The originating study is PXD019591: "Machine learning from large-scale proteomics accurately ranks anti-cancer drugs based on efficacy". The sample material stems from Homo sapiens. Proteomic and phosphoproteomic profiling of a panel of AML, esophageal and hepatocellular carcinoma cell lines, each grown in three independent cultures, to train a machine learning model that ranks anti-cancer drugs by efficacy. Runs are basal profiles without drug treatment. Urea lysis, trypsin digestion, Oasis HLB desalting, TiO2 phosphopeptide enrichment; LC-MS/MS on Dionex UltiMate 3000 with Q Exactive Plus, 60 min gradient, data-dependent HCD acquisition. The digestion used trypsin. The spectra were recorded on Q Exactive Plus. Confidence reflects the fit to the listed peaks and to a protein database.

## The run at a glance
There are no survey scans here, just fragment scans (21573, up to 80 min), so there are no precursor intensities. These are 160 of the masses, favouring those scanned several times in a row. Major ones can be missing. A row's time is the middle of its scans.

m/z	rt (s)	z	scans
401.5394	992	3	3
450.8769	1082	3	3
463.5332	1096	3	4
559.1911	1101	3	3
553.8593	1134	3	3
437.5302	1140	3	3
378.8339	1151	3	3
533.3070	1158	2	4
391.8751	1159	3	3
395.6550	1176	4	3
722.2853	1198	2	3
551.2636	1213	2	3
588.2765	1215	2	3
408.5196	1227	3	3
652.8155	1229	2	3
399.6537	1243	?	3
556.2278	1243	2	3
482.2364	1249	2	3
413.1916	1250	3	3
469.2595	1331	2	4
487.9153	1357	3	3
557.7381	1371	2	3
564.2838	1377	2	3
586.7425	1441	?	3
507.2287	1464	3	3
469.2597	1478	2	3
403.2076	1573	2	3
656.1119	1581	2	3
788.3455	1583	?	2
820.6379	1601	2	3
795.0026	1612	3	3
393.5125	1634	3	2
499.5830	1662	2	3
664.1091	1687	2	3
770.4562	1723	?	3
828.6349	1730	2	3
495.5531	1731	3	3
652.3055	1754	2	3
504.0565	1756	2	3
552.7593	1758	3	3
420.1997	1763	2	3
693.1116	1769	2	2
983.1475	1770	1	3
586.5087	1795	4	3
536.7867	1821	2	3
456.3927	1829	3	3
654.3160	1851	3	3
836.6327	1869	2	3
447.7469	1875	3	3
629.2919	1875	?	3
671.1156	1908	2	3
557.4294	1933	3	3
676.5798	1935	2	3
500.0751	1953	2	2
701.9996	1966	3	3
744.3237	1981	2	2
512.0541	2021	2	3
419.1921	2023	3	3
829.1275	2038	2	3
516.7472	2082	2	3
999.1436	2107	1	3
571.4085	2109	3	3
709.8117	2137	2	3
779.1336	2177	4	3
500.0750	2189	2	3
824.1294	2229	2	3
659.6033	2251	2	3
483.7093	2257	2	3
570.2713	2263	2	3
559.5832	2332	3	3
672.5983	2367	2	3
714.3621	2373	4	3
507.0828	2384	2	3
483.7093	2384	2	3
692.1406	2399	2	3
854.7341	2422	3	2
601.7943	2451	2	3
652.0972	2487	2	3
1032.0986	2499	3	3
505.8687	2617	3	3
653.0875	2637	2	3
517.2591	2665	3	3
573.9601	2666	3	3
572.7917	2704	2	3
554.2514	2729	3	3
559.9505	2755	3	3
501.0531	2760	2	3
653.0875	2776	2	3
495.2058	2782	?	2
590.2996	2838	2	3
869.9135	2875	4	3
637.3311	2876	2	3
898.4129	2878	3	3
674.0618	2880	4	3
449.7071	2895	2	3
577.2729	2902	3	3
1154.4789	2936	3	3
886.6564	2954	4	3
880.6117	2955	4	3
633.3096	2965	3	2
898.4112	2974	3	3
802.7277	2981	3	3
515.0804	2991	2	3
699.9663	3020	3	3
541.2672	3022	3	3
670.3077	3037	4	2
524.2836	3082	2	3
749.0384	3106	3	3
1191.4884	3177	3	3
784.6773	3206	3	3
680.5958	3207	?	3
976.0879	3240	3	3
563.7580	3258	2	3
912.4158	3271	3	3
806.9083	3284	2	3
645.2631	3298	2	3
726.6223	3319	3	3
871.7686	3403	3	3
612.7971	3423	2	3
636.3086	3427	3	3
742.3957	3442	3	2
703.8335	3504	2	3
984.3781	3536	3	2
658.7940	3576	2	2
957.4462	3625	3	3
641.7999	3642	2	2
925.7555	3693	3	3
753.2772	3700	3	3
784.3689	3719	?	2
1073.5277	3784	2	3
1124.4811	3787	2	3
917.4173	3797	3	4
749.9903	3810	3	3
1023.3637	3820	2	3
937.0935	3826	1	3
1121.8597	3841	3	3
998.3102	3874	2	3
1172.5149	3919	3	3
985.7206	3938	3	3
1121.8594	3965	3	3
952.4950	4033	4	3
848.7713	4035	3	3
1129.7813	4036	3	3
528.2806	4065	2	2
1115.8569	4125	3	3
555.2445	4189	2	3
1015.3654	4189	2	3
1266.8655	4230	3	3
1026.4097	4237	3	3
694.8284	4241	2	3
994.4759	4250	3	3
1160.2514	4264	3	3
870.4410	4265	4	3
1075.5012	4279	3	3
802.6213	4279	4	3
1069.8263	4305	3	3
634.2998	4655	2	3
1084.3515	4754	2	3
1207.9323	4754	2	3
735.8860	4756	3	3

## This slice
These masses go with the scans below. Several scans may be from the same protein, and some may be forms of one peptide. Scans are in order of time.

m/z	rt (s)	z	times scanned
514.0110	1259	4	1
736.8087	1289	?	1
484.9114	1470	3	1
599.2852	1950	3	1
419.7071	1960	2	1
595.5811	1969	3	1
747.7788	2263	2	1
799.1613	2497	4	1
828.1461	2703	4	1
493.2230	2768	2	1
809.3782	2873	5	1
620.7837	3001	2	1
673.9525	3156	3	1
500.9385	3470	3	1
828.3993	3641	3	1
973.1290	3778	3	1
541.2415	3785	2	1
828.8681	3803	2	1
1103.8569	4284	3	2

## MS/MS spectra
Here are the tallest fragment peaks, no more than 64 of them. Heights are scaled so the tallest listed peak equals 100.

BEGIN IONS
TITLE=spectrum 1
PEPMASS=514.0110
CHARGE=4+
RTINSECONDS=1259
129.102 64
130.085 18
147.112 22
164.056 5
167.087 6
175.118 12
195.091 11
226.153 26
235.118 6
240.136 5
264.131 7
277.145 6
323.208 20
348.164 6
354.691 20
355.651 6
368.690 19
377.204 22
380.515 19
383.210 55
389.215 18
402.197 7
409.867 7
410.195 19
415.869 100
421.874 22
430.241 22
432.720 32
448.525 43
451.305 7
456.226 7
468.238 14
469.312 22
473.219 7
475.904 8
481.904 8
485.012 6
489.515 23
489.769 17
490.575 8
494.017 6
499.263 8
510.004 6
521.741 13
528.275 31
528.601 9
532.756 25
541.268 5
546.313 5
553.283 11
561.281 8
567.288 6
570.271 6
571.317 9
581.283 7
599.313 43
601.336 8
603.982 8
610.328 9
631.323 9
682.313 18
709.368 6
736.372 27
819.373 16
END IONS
Labelled peaks: y1 at 147.112 | y4 at 469.312 | b4 at 528.275 | b5 at 599.313 | b6 at 736.372 | b6^2 at 368.690 | b7^2 at 432.720 | b8^2 at 468.238 | b9^2 at 532.756 | b12^2 at 709.368 | y1-18 at 129.102 | y1-17 at 130.085 | y4-18 at 451.305 | y10-98^2 at 546.313 | a5 at 571.317 | precursor-98^4 at 489.515 | int. PPK at 323.208 | precursor-98^4 M+1 at 489.769
Candidate sequences: {"RLEEAHQAEKPQS[Phospho]PPKK": "very high"}

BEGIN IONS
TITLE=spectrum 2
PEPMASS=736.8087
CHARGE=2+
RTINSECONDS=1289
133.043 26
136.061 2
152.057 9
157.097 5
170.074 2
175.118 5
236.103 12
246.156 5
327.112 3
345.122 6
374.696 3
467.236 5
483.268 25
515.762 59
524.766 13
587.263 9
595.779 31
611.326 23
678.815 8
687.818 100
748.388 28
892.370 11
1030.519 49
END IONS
Labelled peaks: y1 at 175.118 | y2 at 246.156 | b3 at 345.122 | b9 at 892.370 | y5-98 at 483.268 | y7-98 at 611.326 | y8-98 at 748.388 | y8-98^2 at 374.696 | y10-98^2 at 467.236 | y11-98 at 1030.519 | y11-98^2 at 515.762 | y12-98^2 at 595.779 | b3-18 at 327.112 | a2 at 157.097 | precursor-98^2 at 687.818 | immonium C(cam) at 133.043
Candidate sequences: {"SPC[Carbamidomethyl]PGQHGAPAS[Phospho]AR": "very high"}

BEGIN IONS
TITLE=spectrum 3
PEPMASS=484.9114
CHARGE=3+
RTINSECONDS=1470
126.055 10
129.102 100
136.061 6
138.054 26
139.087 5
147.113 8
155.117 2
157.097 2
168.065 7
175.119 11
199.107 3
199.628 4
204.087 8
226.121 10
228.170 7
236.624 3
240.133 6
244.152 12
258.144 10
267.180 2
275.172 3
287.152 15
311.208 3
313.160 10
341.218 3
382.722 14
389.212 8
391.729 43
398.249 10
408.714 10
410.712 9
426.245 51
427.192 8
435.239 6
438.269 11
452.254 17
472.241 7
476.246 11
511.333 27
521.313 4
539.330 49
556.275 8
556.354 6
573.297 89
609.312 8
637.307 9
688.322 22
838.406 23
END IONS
Labelled peaks: y1 at 147.113 | y2 at 275.172 | y3 at 389.212 | y4 at 476.246 | y5 at 573.297 | y5^2 at 287.152 | y6 at 688.322 | y7^2 at 408.714 | b5 at 637.307 | y1-18 at 129.102 | y2-17 at 258.144 | y5-17 at 556.275 | b3-98 at 313.160 | b4-98 at 426.245 | b5-98 at 539.330 | b7-98^2 at 391.729 | a5 at 609.312 | precursor-98^3 at 452.254 | int. PSNQ at 427.192
Candidate sequences: {"RSS[Phospho]IIKDPSNQK": "low", "RS[Phospho]SIIKDPSNQK": "low"}
Positional isomers that this scan does not fully resolve.

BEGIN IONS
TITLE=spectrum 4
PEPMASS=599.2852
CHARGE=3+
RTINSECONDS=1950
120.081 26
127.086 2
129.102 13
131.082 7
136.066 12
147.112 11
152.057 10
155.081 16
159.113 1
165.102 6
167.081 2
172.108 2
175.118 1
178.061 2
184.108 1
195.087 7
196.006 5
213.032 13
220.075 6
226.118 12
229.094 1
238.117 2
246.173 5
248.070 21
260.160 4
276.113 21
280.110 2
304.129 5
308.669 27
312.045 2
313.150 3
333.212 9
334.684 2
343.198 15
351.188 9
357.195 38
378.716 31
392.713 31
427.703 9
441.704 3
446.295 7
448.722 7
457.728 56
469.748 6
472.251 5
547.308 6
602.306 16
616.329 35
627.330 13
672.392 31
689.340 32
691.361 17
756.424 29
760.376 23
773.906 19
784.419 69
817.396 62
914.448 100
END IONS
Labelled peaks: y5 at 602.306 | y6 at 689.340 | y7 at 760.376 | y8 at 817.396 | y9 at 914.448 | y9^2 at 457.728 | b2 at 195.087 | b3 at 351.188 | b5 at 547.308 | b8^2 at 441.704 | y9-18^2 at 448.722 | b6-98 at 616.329 | b6-98^2 at 308.669 | b7-98^2 at 357.195 | b8-98 at 784.419 | b8-98^2 at 392.713 | b10-98^2 at 469.748 | int. PG-28 at 127.086 | int. PG at 155.081 | int. APG at 226.118 | int. PGAS at 313.150
Candidate sequences: {"GHRPVS[Phospho]PAPGASGLRPC[Carbamidomethyl]": "very high"}

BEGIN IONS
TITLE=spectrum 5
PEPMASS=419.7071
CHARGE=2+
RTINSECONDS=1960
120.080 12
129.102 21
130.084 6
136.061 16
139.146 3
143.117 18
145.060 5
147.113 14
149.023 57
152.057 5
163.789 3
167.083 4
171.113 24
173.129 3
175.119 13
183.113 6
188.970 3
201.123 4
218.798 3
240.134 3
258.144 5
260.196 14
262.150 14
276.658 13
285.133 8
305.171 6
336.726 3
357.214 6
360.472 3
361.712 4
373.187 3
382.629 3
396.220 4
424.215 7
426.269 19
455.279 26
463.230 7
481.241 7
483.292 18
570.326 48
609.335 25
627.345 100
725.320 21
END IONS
Labelled peaks: y1 at 147.113 | y2 at 260.196 | y7 at 725.320 | b2 at 171.113 | b3 at 258.144 | y1-18 at 129.102 | y1-17 at 130.084 | y4-98 at 426.269 | y5-98 at 483.292 | y6-98 at 570.326 | y7-98 at 627.345 | b3-18 at 240.134 | b6-98 at 481.241 | a2 at 143.117 | int. GS at 145.060
Candidate sequences: {"LGSGPS[Phospho]IK": "very high"}

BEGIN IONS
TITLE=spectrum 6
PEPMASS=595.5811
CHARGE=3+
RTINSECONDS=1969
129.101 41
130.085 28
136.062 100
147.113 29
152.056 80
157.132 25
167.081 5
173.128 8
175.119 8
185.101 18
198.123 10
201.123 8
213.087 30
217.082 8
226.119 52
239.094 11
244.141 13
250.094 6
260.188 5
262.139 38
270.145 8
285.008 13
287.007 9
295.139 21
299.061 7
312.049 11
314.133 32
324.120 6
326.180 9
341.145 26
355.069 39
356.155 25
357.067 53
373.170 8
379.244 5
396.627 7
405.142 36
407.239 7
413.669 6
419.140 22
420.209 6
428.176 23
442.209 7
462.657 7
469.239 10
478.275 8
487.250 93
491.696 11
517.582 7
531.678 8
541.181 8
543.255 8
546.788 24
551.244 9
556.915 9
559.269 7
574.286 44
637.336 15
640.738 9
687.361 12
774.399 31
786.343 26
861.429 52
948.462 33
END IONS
Labelled peaks: y1 at 147.113 | y2 at 262.139 | y4 at 487.250 | y5 at 574.286 | y6 at 687.361 | y7 at 774.399 | y8 at 861.429 | y9 at 948.462 | b2 at 226.119 | b6^2 at 419.140 | b7^2 at 462.657 | y1-18 at 129.101 | y1-17 at 130.085 | y3-17 at 373.170 | y4-18 at 469.239 | b3-98 at 295.139 | b4-98 at 442.209 | b7-98^2 at 413.669 | b9-17^2 at 541.181 | b11-18^2 at 640.738 | a2 at 198.123 | int. PQD at 341.145 | int. SPQD at 428.176
Candidate sequences: {"PQS[Phospho]FC[Carbamidomethyl]HSSSISPQDK": "very high"}

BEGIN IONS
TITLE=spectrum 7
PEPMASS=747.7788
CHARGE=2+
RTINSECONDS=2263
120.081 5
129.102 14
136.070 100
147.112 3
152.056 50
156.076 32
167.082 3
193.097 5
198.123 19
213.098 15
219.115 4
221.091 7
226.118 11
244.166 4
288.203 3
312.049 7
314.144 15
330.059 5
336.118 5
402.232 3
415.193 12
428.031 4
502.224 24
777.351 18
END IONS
Labelled peaks: y1 at 156.076 | y2 at 213.098 | y3 at 314.144 | y4 at 415.193 | y5 at 502.224 | y7 at 777.351 | b2 at 221.091 | b3 at 336.118 | a2 at 193.097 | immonium F at 120.081
Candidate sequences: {"YGDGGS[Phospho]TFQSTTGH": "moderate", "YGDGGST[Phospho]FQSTTGH": "very low"}
Positional isomers that this scan does not fully resolve.

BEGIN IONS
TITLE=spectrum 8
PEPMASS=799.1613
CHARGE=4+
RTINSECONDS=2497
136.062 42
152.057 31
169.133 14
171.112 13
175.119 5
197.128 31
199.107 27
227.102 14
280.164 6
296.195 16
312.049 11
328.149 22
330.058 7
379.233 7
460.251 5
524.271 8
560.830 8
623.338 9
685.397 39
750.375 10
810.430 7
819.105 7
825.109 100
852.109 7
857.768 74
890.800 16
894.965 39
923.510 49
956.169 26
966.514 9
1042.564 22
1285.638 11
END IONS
Labelled peaks: y1 at 175.119 | y4 at 460.251 | y6 at 685.397 | y23^3 at 857.768 | y24^3 at 890.800 | y26^3 at 956.169 | b2 at 199.107 | b3 at 328.149 | b5 at 524.271 | b6 at 623.338 | y10-98^2 at 560.830 | a2 at 171.112 | int. PVV at 296.195
Candidate sequences: {"TPEPVVPTAPELRPSTSTDRPVT[Phospho]PKPTSR": "low", "TPEPVVPT[Phospho]APELRPSTSTDRPVTPKPTSR": "very low", "TPEPVVPTAPELRPS[Phospho]TSTDRPVTPKPTSR": "very low", "TPEPVVPTAPELRPSTS[Phospho]TDRPVTPKPTSR": "very low"}
Positional isomers that this scan does not fully resolve.

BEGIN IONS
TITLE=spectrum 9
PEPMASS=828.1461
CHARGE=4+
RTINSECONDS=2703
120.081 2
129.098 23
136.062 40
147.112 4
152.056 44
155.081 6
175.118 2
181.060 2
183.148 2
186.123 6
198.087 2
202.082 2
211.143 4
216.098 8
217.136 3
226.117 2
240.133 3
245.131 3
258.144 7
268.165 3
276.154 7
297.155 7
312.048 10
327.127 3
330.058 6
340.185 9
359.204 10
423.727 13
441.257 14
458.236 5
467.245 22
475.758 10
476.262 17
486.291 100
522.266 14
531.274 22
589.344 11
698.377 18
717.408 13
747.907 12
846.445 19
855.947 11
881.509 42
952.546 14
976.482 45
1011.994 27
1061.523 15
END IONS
Labelled peaks: y1 at 147.112 | y2 at 276.154 | y4 at 486.291 | y8 at 881.509 | y8^2 at 441.257 | y9 at 952.546 | y13^2 at 698.377 | y14^2 at 747.907 | y16^2 at 855.947 | b3 at 226.117 | b8 at 717.408 | b8^2 at 359.204 | b11 at 1061.523 | b11^2 at 531.274 | y2-18 at 258.144 | y19-98^2 at 976.482 | y20-98^2 at 1011.994 | b11-18^2 at 522.266 | int. PG at 155.081 | int. PL-28 at 183.148 | int. GK at 186.123 | int. SQ-18 at 198.087 | int. PL at 211.143 | int. SQ at 216.098 | int. PGL at 268.165 | int. APQ at 297.155 | int. PLE at 340.185 | int. PGLAH at 476.262 | int. PGLAHL at 589.344
Candidate sequences: {"GAPGLAHLQESQAGS[Phospho]DTDVEEGKAPQAVPLEK": "moderate", "GAPGLAHLQES[Phospho]QAGSDTDVEEGKAPQAVPLEK": "very low"}
Positional isomers that this scan does not fully resolve.

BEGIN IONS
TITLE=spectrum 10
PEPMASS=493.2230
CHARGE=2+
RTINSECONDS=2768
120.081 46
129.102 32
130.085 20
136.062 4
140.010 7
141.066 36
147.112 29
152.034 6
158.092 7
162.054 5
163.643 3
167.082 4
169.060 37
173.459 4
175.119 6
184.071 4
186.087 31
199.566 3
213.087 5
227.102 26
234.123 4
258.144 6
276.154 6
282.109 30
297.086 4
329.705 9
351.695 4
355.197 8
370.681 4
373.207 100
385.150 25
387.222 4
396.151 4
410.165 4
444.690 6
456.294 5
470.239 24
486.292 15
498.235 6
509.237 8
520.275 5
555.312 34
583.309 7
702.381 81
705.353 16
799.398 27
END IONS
Labelled peaks: y1 at 147.112 | y2 at 276.154 | y3 at 373.207 | y4 at 486.292 | b2 at 186.087 | y1-18 at 129.102 | y1-17 at 130.085 | y2-18 at 258.144 | y3-18 at 355.197 | y5-98 at 555.312 | y6-98 at 702.381 | y6-98^2 at 351.695 | b2-17 at 169.060 | a2 at 158.092 | int. PE at 227.102 | immonium F at 120.081
Candidate sequences: {"ANFS[Phospho]LPEK": "very high"}

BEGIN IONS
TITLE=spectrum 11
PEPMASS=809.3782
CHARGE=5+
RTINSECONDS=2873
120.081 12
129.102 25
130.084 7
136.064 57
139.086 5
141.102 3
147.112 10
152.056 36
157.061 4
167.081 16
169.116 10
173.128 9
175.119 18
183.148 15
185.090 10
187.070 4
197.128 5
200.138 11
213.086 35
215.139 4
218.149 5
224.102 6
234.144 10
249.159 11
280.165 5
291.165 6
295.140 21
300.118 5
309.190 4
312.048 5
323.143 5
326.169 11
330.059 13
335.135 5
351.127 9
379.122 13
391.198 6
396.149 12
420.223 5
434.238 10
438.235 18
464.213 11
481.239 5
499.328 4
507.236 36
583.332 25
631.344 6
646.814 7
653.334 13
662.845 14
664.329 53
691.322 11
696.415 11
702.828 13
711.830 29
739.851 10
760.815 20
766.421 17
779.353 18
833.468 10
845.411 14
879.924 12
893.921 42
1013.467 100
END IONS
Labelled peaks: y1 at 175.119 | y5 at 583.332 | y6 at 696.415 | y7 at 833.468 | y14^2 at 845.411 | b6 at 653.334 | b7 at 766.421 | b8^2 at 434.238 | y15-98^2 at 879.924 | immonium F at 120.081
Candidate sequences: {"RPPSQSLTSSSLSSPDIFDSPS[Phospho]PEEDKEEHISLAHR": "low", "RPPSQSLTSSSLSS[Phospho]PDIFDSPSPEEDKEEHISLAHR": "very low", "RPPSQSLTS[Phospho]SSLSSPDIFDSPSPEEDKEEHISLAHR": "very low", "RPPSQSLTSS[Phospho]SLSSPDIFDSPSPEEDKEEHISLAHR": "very low"}
Positional isomers that this scan does not fully resolve.

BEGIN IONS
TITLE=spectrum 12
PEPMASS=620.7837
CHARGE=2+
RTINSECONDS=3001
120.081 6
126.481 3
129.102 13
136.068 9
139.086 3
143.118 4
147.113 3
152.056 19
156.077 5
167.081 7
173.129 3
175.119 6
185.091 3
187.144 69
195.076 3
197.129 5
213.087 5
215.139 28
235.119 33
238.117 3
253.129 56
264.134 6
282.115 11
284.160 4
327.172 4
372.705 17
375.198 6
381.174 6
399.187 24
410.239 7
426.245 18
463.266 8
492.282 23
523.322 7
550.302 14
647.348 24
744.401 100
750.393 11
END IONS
Labelled peaks: y1 at 156.077 | y2 at 253.129 | y4 at 463.266 | y5 at 550.302 | y6 at 647.348 | y7 at 744.401 | y7^2 at 372.705 | b2 at 215.139 | y2-18 at 235.119 | b2-18 at 197.129 | b3-98 at 284.160 | b4-98 at 399.187 | a2 at 187.144 | int. PS-18 at 167.081 | int. PS at 185.091 | int. DP at 213.087 | int. PPSPL at 492.282
Candidate sequences: {"TLS[Phospho]DPPSPLPH": "high", "T[Phospho]LSDPPSPLPH": "very low"}
Positional isomers that this scan does not fully resolve.

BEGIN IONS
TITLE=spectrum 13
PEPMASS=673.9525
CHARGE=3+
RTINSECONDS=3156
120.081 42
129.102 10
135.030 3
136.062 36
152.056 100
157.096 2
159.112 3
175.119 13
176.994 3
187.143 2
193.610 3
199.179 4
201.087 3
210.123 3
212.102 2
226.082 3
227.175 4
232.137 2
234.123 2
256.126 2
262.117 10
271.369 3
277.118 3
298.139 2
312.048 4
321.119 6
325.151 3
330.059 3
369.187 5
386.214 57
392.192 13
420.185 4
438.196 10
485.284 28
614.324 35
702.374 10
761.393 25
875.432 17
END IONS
Labelled peaks: y1 at 175.119 | y3 at 386.214 | y3^2 at 193.610 | y4 at 485.284 | y5 at 614.324 | y6 at 761.393 | y7 at 875.432 | b2 at 201.087 | y3-17 at 369.187 | int. PN at 212.102 | int. FN-28 at 234.123 | int. FN at 262.117 | int. FE at 277.118 | immonium F at 120.081
Candidate sequences: {"EASS[Phospho]VSDFNQNFEVPNR": "very low", "EAS[Phospho]SVSDFNQNFEVPNR": "very low", "EASSVS[Phospho]DFNQNFEVPNR": "very low"}
Positional isomers that this scan does not fully resolve.

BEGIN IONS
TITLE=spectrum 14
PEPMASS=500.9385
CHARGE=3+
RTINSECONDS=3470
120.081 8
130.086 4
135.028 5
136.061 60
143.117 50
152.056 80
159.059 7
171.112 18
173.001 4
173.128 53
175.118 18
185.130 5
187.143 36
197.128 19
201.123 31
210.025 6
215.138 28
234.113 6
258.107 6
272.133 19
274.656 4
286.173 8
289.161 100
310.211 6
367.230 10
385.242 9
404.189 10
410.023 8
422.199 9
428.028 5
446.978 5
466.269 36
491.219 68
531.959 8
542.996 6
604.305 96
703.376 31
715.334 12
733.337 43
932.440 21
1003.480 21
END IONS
Labelled peaks: y1 at 175.118 | y2 at 289.161 | y3 at 404.189 | y4 at 491.219 | y5 at 604.305 | y6 at 733.337 | y8 at 932.440 | y9 at 1003.480 | b2 at 171.112 | b4 at 385.242 | y2-17 at 272.133 | y6-18 at 715.334 | y7-18^2 at 422.199 | b4-18 at 367.230 | a2 at 143.117 | int. LS-28 at 173.128 | int. IT-28 at 187.143 | int. IT-18 at 197.128 | int. LS at 201.123 | int. IT at 215.138 | int. QE at 258.107 | int. TIA at 286.173
Candidate sequences: {"GLITIAAQELSDNR": "very high"}

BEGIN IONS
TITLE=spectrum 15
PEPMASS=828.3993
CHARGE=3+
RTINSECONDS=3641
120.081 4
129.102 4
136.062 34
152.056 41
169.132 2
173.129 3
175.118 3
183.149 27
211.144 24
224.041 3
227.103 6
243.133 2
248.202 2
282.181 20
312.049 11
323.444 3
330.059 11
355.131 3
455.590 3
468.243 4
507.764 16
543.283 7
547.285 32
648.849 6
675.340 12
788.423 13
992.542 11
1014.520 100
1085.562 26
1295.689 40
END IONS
Labelled peaks: y1 at 175.118 | y5 at 547.285 | y6 at 675.340 | y7 at 788.423 | y9 at 1014.520 | y9^2 at 507.764 | y10 at 1085.562 | y10^2 at 543.283 | y12 at 1295.689 | int. PI-28 at 183.149 | int. PI at 211.144 | int. PE at 227.103 | int. EL at 243.133 | int. PIA at 282.181 | int. PELQ at 468.243
Candidate sequences: {"SSVKT[Phospho]PES[Phospho]IVPIAPELQPSTSR": "very low", "SS[Phospho]VKT[Phospho]PESIVPIAPELQPSTSR": "very low", "SS[Phospho]VKTPES[Phospho]IVPIAPELQPSTSR": "very low", "S[Phospho]SVKT[Phospho]PESIVPIAPELQPSTSR": "very low"}
Positional isomers that this scan does not fully resolve.

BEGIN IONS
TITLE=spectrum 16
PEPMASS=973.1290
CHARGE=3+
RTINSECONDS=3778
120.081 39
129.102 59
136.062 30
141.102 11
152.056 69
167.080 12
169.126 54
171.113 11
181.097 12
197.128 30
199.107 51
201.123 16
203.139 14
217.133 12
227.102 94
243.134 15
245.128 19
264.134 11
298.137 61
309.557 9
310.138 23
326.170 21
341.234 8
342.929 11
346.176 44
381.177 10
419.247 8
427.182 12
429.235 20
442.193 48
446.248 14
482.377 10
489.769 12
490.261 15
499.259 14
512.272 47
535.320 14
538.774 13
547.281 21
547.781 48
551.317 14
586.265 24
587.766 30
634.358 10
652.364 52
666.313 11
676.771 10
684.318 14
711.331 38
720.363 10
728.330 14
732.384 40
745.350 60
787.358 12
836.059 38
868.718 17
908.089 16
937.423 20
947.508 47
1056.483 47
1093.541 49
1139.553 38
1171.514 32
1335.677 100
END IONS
Labelled peaks: y2 at 203.139 | y4 at 429.235 | b2 at 199.107 | b6 at 652.364 | b9^2 at 446.248 | b10^2 at 489.769 | b11 at 1093.541 | b11^2 at 547.281 | b13 at 1335.677 | y5-98 at 512.272 | y11-98 at 1139.553 | b2-18 at 181.097 | b6-18 at 634.358 | b7-17 at 732.384 | b11-17^2 at 538.774 | a2 at 171.113 | int. EPA at 298.137 | int. PVE at 326.170 | int. PFT at 346.176 | int. PTDQ at 442.193 | int. PKPVE at 551.317 | immonium F at 120.081
Candidate sequences: {"TPKPVEPAASDLEPFTPTDQSVT[Phospho]PEAI": "moderate", "TPKPVEPAASDLEPFTPTDQS[Phospho]VTPEAI": "very low"}
Positional isomers that this scan does not fully resolve.

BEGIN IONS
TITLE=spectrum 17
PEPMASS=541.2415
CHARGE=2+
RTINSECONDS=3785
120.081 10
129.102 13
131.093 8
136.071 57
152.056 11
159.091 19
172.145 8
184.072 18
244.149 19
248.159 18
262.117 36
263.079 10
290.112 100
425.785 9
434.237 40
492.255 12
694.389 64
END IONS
Labelled peaks: y2 at 248.159 | y3 at 434.237 | y5 at 694.389 | y1-18 at 129.102 | b3-98 at 290.112 | precursor-98^2 at 492.255 | immonium F at 120.081 | immonium W at 159.091
Candidate sequences: {"S[Phospho]GYFLWTK": "high"}

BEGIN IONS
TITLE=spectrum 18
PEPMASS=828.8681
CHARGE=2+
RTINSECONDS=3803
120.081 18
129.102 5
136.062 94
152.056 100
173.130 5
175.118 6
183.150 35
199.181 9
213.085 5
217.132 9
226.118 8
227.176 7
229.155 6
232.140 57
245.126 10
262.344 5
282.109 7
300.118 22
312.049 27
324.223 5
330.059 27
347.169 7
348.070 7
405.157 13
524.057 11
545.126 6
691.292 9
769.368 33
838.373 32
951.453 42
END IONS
Labelled peaks: y1 at 175.118 | y2 at 232.140 | y3 at 347.169 | y6 at 691.292 | y7 at 838.373 | y8 at 951.453 | b3 at 300.118 | b3-18 at 282.109 | int. PFC[Carbamidomethyl] at 405.157 | immonium F at 120.081
Candidate sequences: {"SDPFC[Carbamidomethyl]VLFTENN[Deamidated]GR": "very high"}

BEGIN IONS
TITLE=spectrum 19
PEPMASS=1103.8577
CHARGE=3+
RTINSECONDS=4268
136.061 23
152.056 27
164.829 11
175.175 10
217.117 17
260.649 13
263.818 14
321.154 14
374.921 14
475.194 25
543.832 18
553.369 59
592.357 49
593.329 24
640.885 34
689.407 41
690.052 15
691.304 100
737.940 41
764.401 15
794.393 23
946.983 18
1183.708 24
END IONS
Labelled peaks: y5 at 553.369 | y10^2 at 543.832 | y11 at 1183.708 | y11^2 at 592.357 | y12^2 at 640.885 | y13^2 at 689.407 | y14^2 at 737.940 | y18^2 at 946.983
Candidate sequences: {"YPLC[Carbamidomethyl]SADAAVSTT[Phospho]PPGS[Phospho]PPPPPPLPEPPVLK": "very low", "YPLC[Carbamidomethyl]S[Phospho]ADAAVSTTPPGS[Phospho]PPPPPPLPEPPVLK": "very low", "YPLC[Carbamidomethyl]SADAAVS[Phospho]TTPPGS[Phospho]PPPPPPLPEPPVLK": "very low", "YPLC[Carbamidomethyl]S[Phospho]ADAAVSTT[Phospho]PPGSPPPPPPLPEPPVLK": "very low"}
Positional isomers that this scan does not fully resolve.

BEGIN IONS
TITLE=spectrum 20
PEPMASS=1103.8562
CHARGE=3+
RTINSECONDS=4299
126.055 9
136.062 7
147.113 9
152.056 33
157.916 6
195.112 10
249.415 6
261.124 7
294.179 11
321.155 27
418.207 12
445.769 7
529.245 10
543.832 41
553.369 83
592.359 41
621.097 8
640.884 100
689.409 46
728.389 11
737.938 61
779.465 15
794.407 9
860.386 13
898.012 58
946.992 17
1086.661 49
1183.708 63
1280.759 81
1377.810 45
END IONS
Labelled peaks: y1 at 147.113 | y5 at 553.369 | y7 at 779.465 | y10 at 1086.661 | y10^2 at 543.832 | y11 at 1183.708 | y11^2 at 592.359 | y12 at 1280.759 | y12^2 at 640.884 | y13 at 1377.810 | y13^2 at 689.409 | y14^2 at 737.938 | y18^2 at 946.992 | b2 at 261.124 | y18-98^2 at 898.012 | int. PP at 195.112 | int. PPV at 294.179 | int. PLC[Carbamidomethyl]SA at 529.245
Candidate sequences: {"YPLC[Carbamidomethyl]SADAAVS[Phospho]TTPPGS[Phospho]PPPPPPLPEPPVLK": "very low", "YPLC[Carbamidomethyl]S[Phospho]ADAAVSTTPPGS[Phospho]PPPPPPLPEPPVLK": "very low", "YPLC[Carbamidomethyl]SADAAVSTT[Phospho]PPGS[Phospho]PPPPPPLPEPPVLK": "very low", "YPLC[Carbamidomethyl]SADAAVST[Phospho]TPPGS[Phospho]PPPPPPLPEPPVLK": "very low"}
Positional isomers that this scan does not fully resolve.

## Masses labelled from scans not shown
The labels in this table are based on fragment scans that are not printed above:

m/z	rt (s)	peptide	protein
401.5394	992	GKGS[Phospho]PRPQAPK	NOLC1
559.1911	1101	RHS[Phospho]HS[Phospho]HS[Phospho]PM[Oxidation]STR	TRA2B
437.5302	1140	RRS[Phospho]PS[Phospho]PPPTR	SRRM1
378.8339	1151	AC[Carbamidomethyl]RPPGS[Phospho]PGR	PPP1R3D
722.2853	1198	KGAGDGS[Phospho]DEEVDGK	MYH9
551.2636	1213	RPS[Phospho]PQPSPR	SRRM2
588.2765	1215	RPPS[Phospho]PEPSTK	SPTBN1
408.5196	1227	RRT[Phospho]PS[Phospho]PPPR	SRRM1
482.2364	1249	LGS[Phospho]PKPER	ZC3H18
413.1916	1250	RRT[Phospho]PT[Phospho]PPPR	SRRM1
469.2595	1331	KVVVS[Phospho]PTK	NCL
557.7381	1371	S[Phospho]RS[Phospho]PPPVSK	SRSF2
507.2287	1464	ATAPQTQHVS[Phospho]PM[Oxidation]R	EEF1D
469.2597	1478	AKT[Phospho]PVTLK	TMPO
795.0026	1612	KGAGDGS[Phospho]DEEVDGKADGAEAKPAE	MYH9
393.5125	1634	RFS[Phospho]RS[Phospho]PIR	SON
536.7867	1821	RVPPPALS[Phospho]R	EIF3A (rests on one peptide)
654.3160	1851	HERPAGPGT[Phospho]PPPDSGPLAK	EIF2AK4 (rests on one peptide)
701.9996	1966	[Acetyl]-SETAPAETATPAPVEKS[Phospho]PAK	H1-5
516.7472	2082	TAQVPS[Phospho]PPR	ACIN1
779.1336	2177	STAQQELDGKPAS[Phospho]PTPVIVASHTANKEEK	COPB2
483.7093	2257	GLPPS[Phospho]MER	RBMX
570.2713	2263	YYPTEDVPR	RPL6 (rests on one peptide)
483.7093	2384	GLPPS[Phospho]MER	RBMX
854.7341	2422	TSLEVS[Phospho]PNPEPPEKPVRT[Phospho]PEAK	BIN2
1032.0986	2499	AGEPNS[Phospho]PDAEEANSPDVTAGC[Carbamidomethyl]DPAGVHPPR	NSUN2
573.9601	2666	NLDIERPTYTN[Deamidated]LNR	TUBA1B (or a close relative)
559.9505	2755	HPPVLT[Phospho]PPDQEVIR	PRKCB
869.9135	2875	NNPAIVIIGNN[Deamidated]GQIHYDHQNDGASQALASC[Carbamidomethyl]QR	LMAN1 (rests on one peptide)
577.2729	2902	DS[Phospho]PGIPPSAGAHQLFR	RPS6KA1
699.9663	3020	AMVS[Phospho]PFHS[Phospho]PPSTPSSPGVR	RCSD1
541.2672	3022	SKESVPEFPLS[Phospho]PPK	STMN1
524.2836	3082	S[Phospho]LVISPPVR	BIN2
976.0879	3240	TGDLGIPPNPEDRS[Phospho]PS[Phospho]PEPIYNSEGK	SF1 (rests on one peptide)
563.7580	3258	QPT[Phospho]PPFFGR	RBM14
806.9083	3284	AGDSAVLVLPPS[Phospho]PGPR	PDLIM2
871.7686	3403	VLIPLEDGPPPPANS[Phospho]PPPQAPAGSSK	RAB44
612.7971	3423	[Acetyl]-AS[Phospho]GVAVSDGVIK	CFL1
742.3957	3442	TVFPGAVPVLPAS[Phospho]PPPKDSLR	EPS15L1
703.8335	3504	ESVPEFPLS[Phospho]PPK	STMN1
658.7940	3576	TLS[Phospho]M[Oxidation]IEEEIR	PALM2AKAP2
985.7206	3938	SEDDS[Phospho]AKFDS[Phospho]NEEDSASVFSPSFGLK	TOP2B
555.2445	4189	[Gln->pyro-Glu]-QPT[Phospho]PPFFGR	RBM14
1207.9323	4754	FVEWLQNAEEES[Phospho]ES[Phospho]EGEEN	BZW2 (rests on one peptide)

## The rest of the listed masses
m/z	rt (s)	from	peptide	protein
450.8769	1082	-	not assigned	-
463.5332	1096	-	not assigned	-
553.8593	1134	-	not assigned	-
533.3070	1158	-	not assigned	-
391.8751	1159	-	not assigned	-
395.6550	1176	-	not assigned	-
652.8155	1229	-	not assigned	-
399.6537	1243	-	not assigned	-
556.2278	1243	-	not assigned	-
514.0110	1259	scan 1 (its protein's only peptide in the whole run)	RLEEAHQAEKPQS[Phospho]PPKK	JARID2 (rests on one peptide)
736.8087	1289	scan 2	SPC[Carbamidomethyl]PGQHGAPAS[Phospho]AR	TMC8
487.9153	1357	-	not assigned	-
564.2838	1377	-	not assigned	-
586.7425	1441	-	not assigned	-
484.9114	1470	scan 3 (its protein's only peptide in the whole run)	RSS[Phospho]IIKDPSNQK (site uncertain)	PLCL1 (rests on one peptide)
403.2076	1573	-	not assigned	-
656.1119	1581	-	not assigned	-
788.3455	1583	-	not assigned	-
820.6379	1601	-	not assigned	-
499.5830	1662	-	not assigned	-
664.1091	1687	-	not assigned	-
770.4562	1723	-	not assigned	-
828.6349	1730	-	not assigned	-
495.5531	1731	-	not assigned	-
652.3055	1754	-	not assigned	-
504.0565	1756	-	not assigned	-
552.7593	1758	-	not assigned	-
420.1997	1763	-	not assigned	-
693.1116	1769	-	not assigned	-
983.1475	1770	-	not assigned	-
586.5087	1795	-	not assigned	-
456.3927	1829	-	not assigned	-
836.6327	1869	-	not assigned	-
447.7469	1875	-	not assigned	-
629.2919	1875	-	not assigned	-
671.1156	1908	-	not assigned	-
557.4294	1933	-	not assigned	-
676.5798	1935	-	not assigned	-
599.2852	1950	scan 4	GHRPVS[Phospho]PAPGASGLRPC[Carbamidomethyl]	RLF
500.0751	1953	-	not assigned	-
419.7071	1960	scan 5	LGSGPS[Phospho]IK	PTTG1 (or a close relative)
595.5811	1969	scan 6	PQS[Phospho]FC[Carbamidomethyl]HSSSISPQDK	ASAP1
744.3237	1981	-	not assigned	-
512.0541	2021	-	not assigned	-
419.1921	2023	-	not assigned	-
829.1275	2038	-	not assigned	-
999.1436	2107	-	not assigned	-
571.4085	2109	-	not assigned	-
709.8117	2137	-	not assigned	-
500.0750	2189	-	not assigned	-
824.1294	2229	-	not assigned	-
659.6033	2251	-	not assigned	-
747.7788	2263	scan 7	YGDGGS[Phospho]TFQSTTGH (site uncertain)	HNRNPH1
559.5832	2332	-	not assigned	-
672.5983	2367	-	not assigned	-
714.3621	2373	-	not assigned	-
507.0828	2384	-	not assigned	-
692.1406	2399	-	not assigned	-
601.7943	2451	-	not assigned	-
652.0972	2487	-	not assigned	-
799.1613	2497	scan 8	TPEPVVPTAPELRPSTSTDRPVT[Phospho]PKPTSR (site uncertain)	MDC1
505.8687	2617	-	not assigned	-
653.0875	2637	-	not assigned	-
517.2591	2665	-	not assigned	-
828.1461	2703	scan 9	GAPGLAHLQESQAGS[Phospho]DTDVEEGKAPQAVPLEK (site uncertain)	MDC1
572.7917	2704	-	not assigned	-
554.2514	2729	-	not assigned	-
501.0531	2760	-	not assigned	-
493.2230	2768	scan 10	ANFS[Phospho]LPEK	HNRNPUL2
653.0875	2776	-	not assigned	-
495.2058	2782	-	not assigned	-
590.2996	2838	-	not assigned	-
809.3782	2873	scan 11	RPPSQSLTSSSLSSPDIFDSPS[Phospho]PEEDKEEHISLAHR (only a guess)	SH3KBP1, if the peptide is right
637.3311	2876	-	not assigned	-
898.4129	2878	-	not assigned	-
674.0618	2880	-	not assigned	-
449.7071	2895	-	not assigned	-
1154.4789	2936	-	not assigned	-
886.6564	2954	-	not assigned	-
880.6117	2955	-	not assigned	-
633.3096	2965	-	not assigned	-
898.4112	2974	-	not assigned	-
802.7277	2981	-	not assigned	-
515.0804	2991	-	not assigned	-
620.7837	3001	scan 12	TLS[Phospho]DPPSPLPH (site uncertain)	ASAP1
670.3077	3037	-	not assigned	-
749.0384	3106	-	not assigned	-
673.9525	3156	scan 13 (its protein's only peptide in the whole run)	EASS[Phospho]VSDFNQNFEVPNR (site uncertain)	MNDA (rests on one peptide)
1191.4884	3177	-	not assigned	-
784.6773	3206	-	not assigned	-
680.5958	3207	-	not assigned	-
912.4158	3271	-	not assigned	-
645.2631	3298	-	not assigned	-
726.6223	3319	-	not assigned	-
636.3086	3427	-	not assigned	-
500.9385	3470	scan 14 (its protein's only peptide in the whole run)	GLITIAAQELSDNR	CPNE2 (rests on one peptide)
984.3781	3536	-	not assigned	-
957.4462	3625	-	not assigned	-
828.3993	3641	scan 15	SSVKT[Phospho]PES[Phospho]IVPIAPELQPSTSR (only a guess)	MDC1, if the peptide is right
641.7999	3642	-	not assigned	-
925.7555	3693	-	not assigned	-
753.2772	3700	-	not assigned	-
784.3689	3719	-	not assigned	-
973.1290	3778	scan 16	TPKPVEPAASDLEPFTPTDQSVT[Phospho]PEAI (site uncertain)	MDC1
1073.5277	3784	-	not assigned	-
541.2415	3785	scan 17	S[Phospho]GYFLWTK	DENND4A
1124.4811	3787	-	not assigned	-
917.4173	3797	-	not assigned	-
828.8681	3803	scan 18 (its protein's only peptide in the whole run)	SDPFC[Carbamidomethyl]VLFTENN[Deamidated]GR	CPNE2 (rests on one peptide)
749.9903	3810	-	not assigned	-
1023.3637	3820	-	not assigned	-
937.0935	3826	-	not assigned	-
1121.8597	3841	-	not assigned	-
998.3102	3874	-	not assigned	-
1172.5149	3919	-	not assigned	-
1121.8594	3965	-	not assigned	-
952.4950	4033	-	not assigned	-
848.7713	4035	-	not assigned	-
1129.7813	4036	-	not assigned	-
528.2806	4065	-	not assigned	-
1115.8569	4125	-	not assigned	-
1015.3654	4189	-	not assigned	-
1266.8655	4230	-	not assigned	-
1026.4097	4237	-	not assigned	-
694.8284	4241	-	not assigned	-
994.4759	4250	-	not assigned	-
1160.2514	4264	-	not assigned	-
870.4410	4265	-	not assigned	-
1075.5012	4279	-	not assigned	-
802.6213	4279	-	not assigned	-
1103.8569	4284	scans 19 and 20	YPLC[Carbamidomethyl]SADAAVS[Phospho]TTPPGS[Phospho]PPPPPPLPEPPVLK (site uncertain)	DIDO1
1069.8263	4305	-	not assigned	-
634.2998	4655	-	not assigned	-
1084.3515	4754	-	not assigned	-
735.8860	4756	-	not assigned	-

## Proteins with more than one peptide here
- Scans 6 and 12: 2 peptides of Arf-GAP with SH3 domain, ANK repeat and PH domain-containing protein 1 (ASAP1, Q9ULH1). These scans cover residues 736-750 and 837-847 of its 1129 residues.
- Scans 8, 9 and 16: 3 peptides of Mediator of DNA damage checkpoint protein 1 (MDC1, Q14676). These scans cover residues 362-393, 1280-1308 and 1649-1675 of its 2089 residues. Scan 15 may belong here too.
- Scans 14 and 18: 2 peptides of Copine-2 (CPNE2, Q96FN4). These scans cover residues 44-57 and 142-155 of its 548 residues.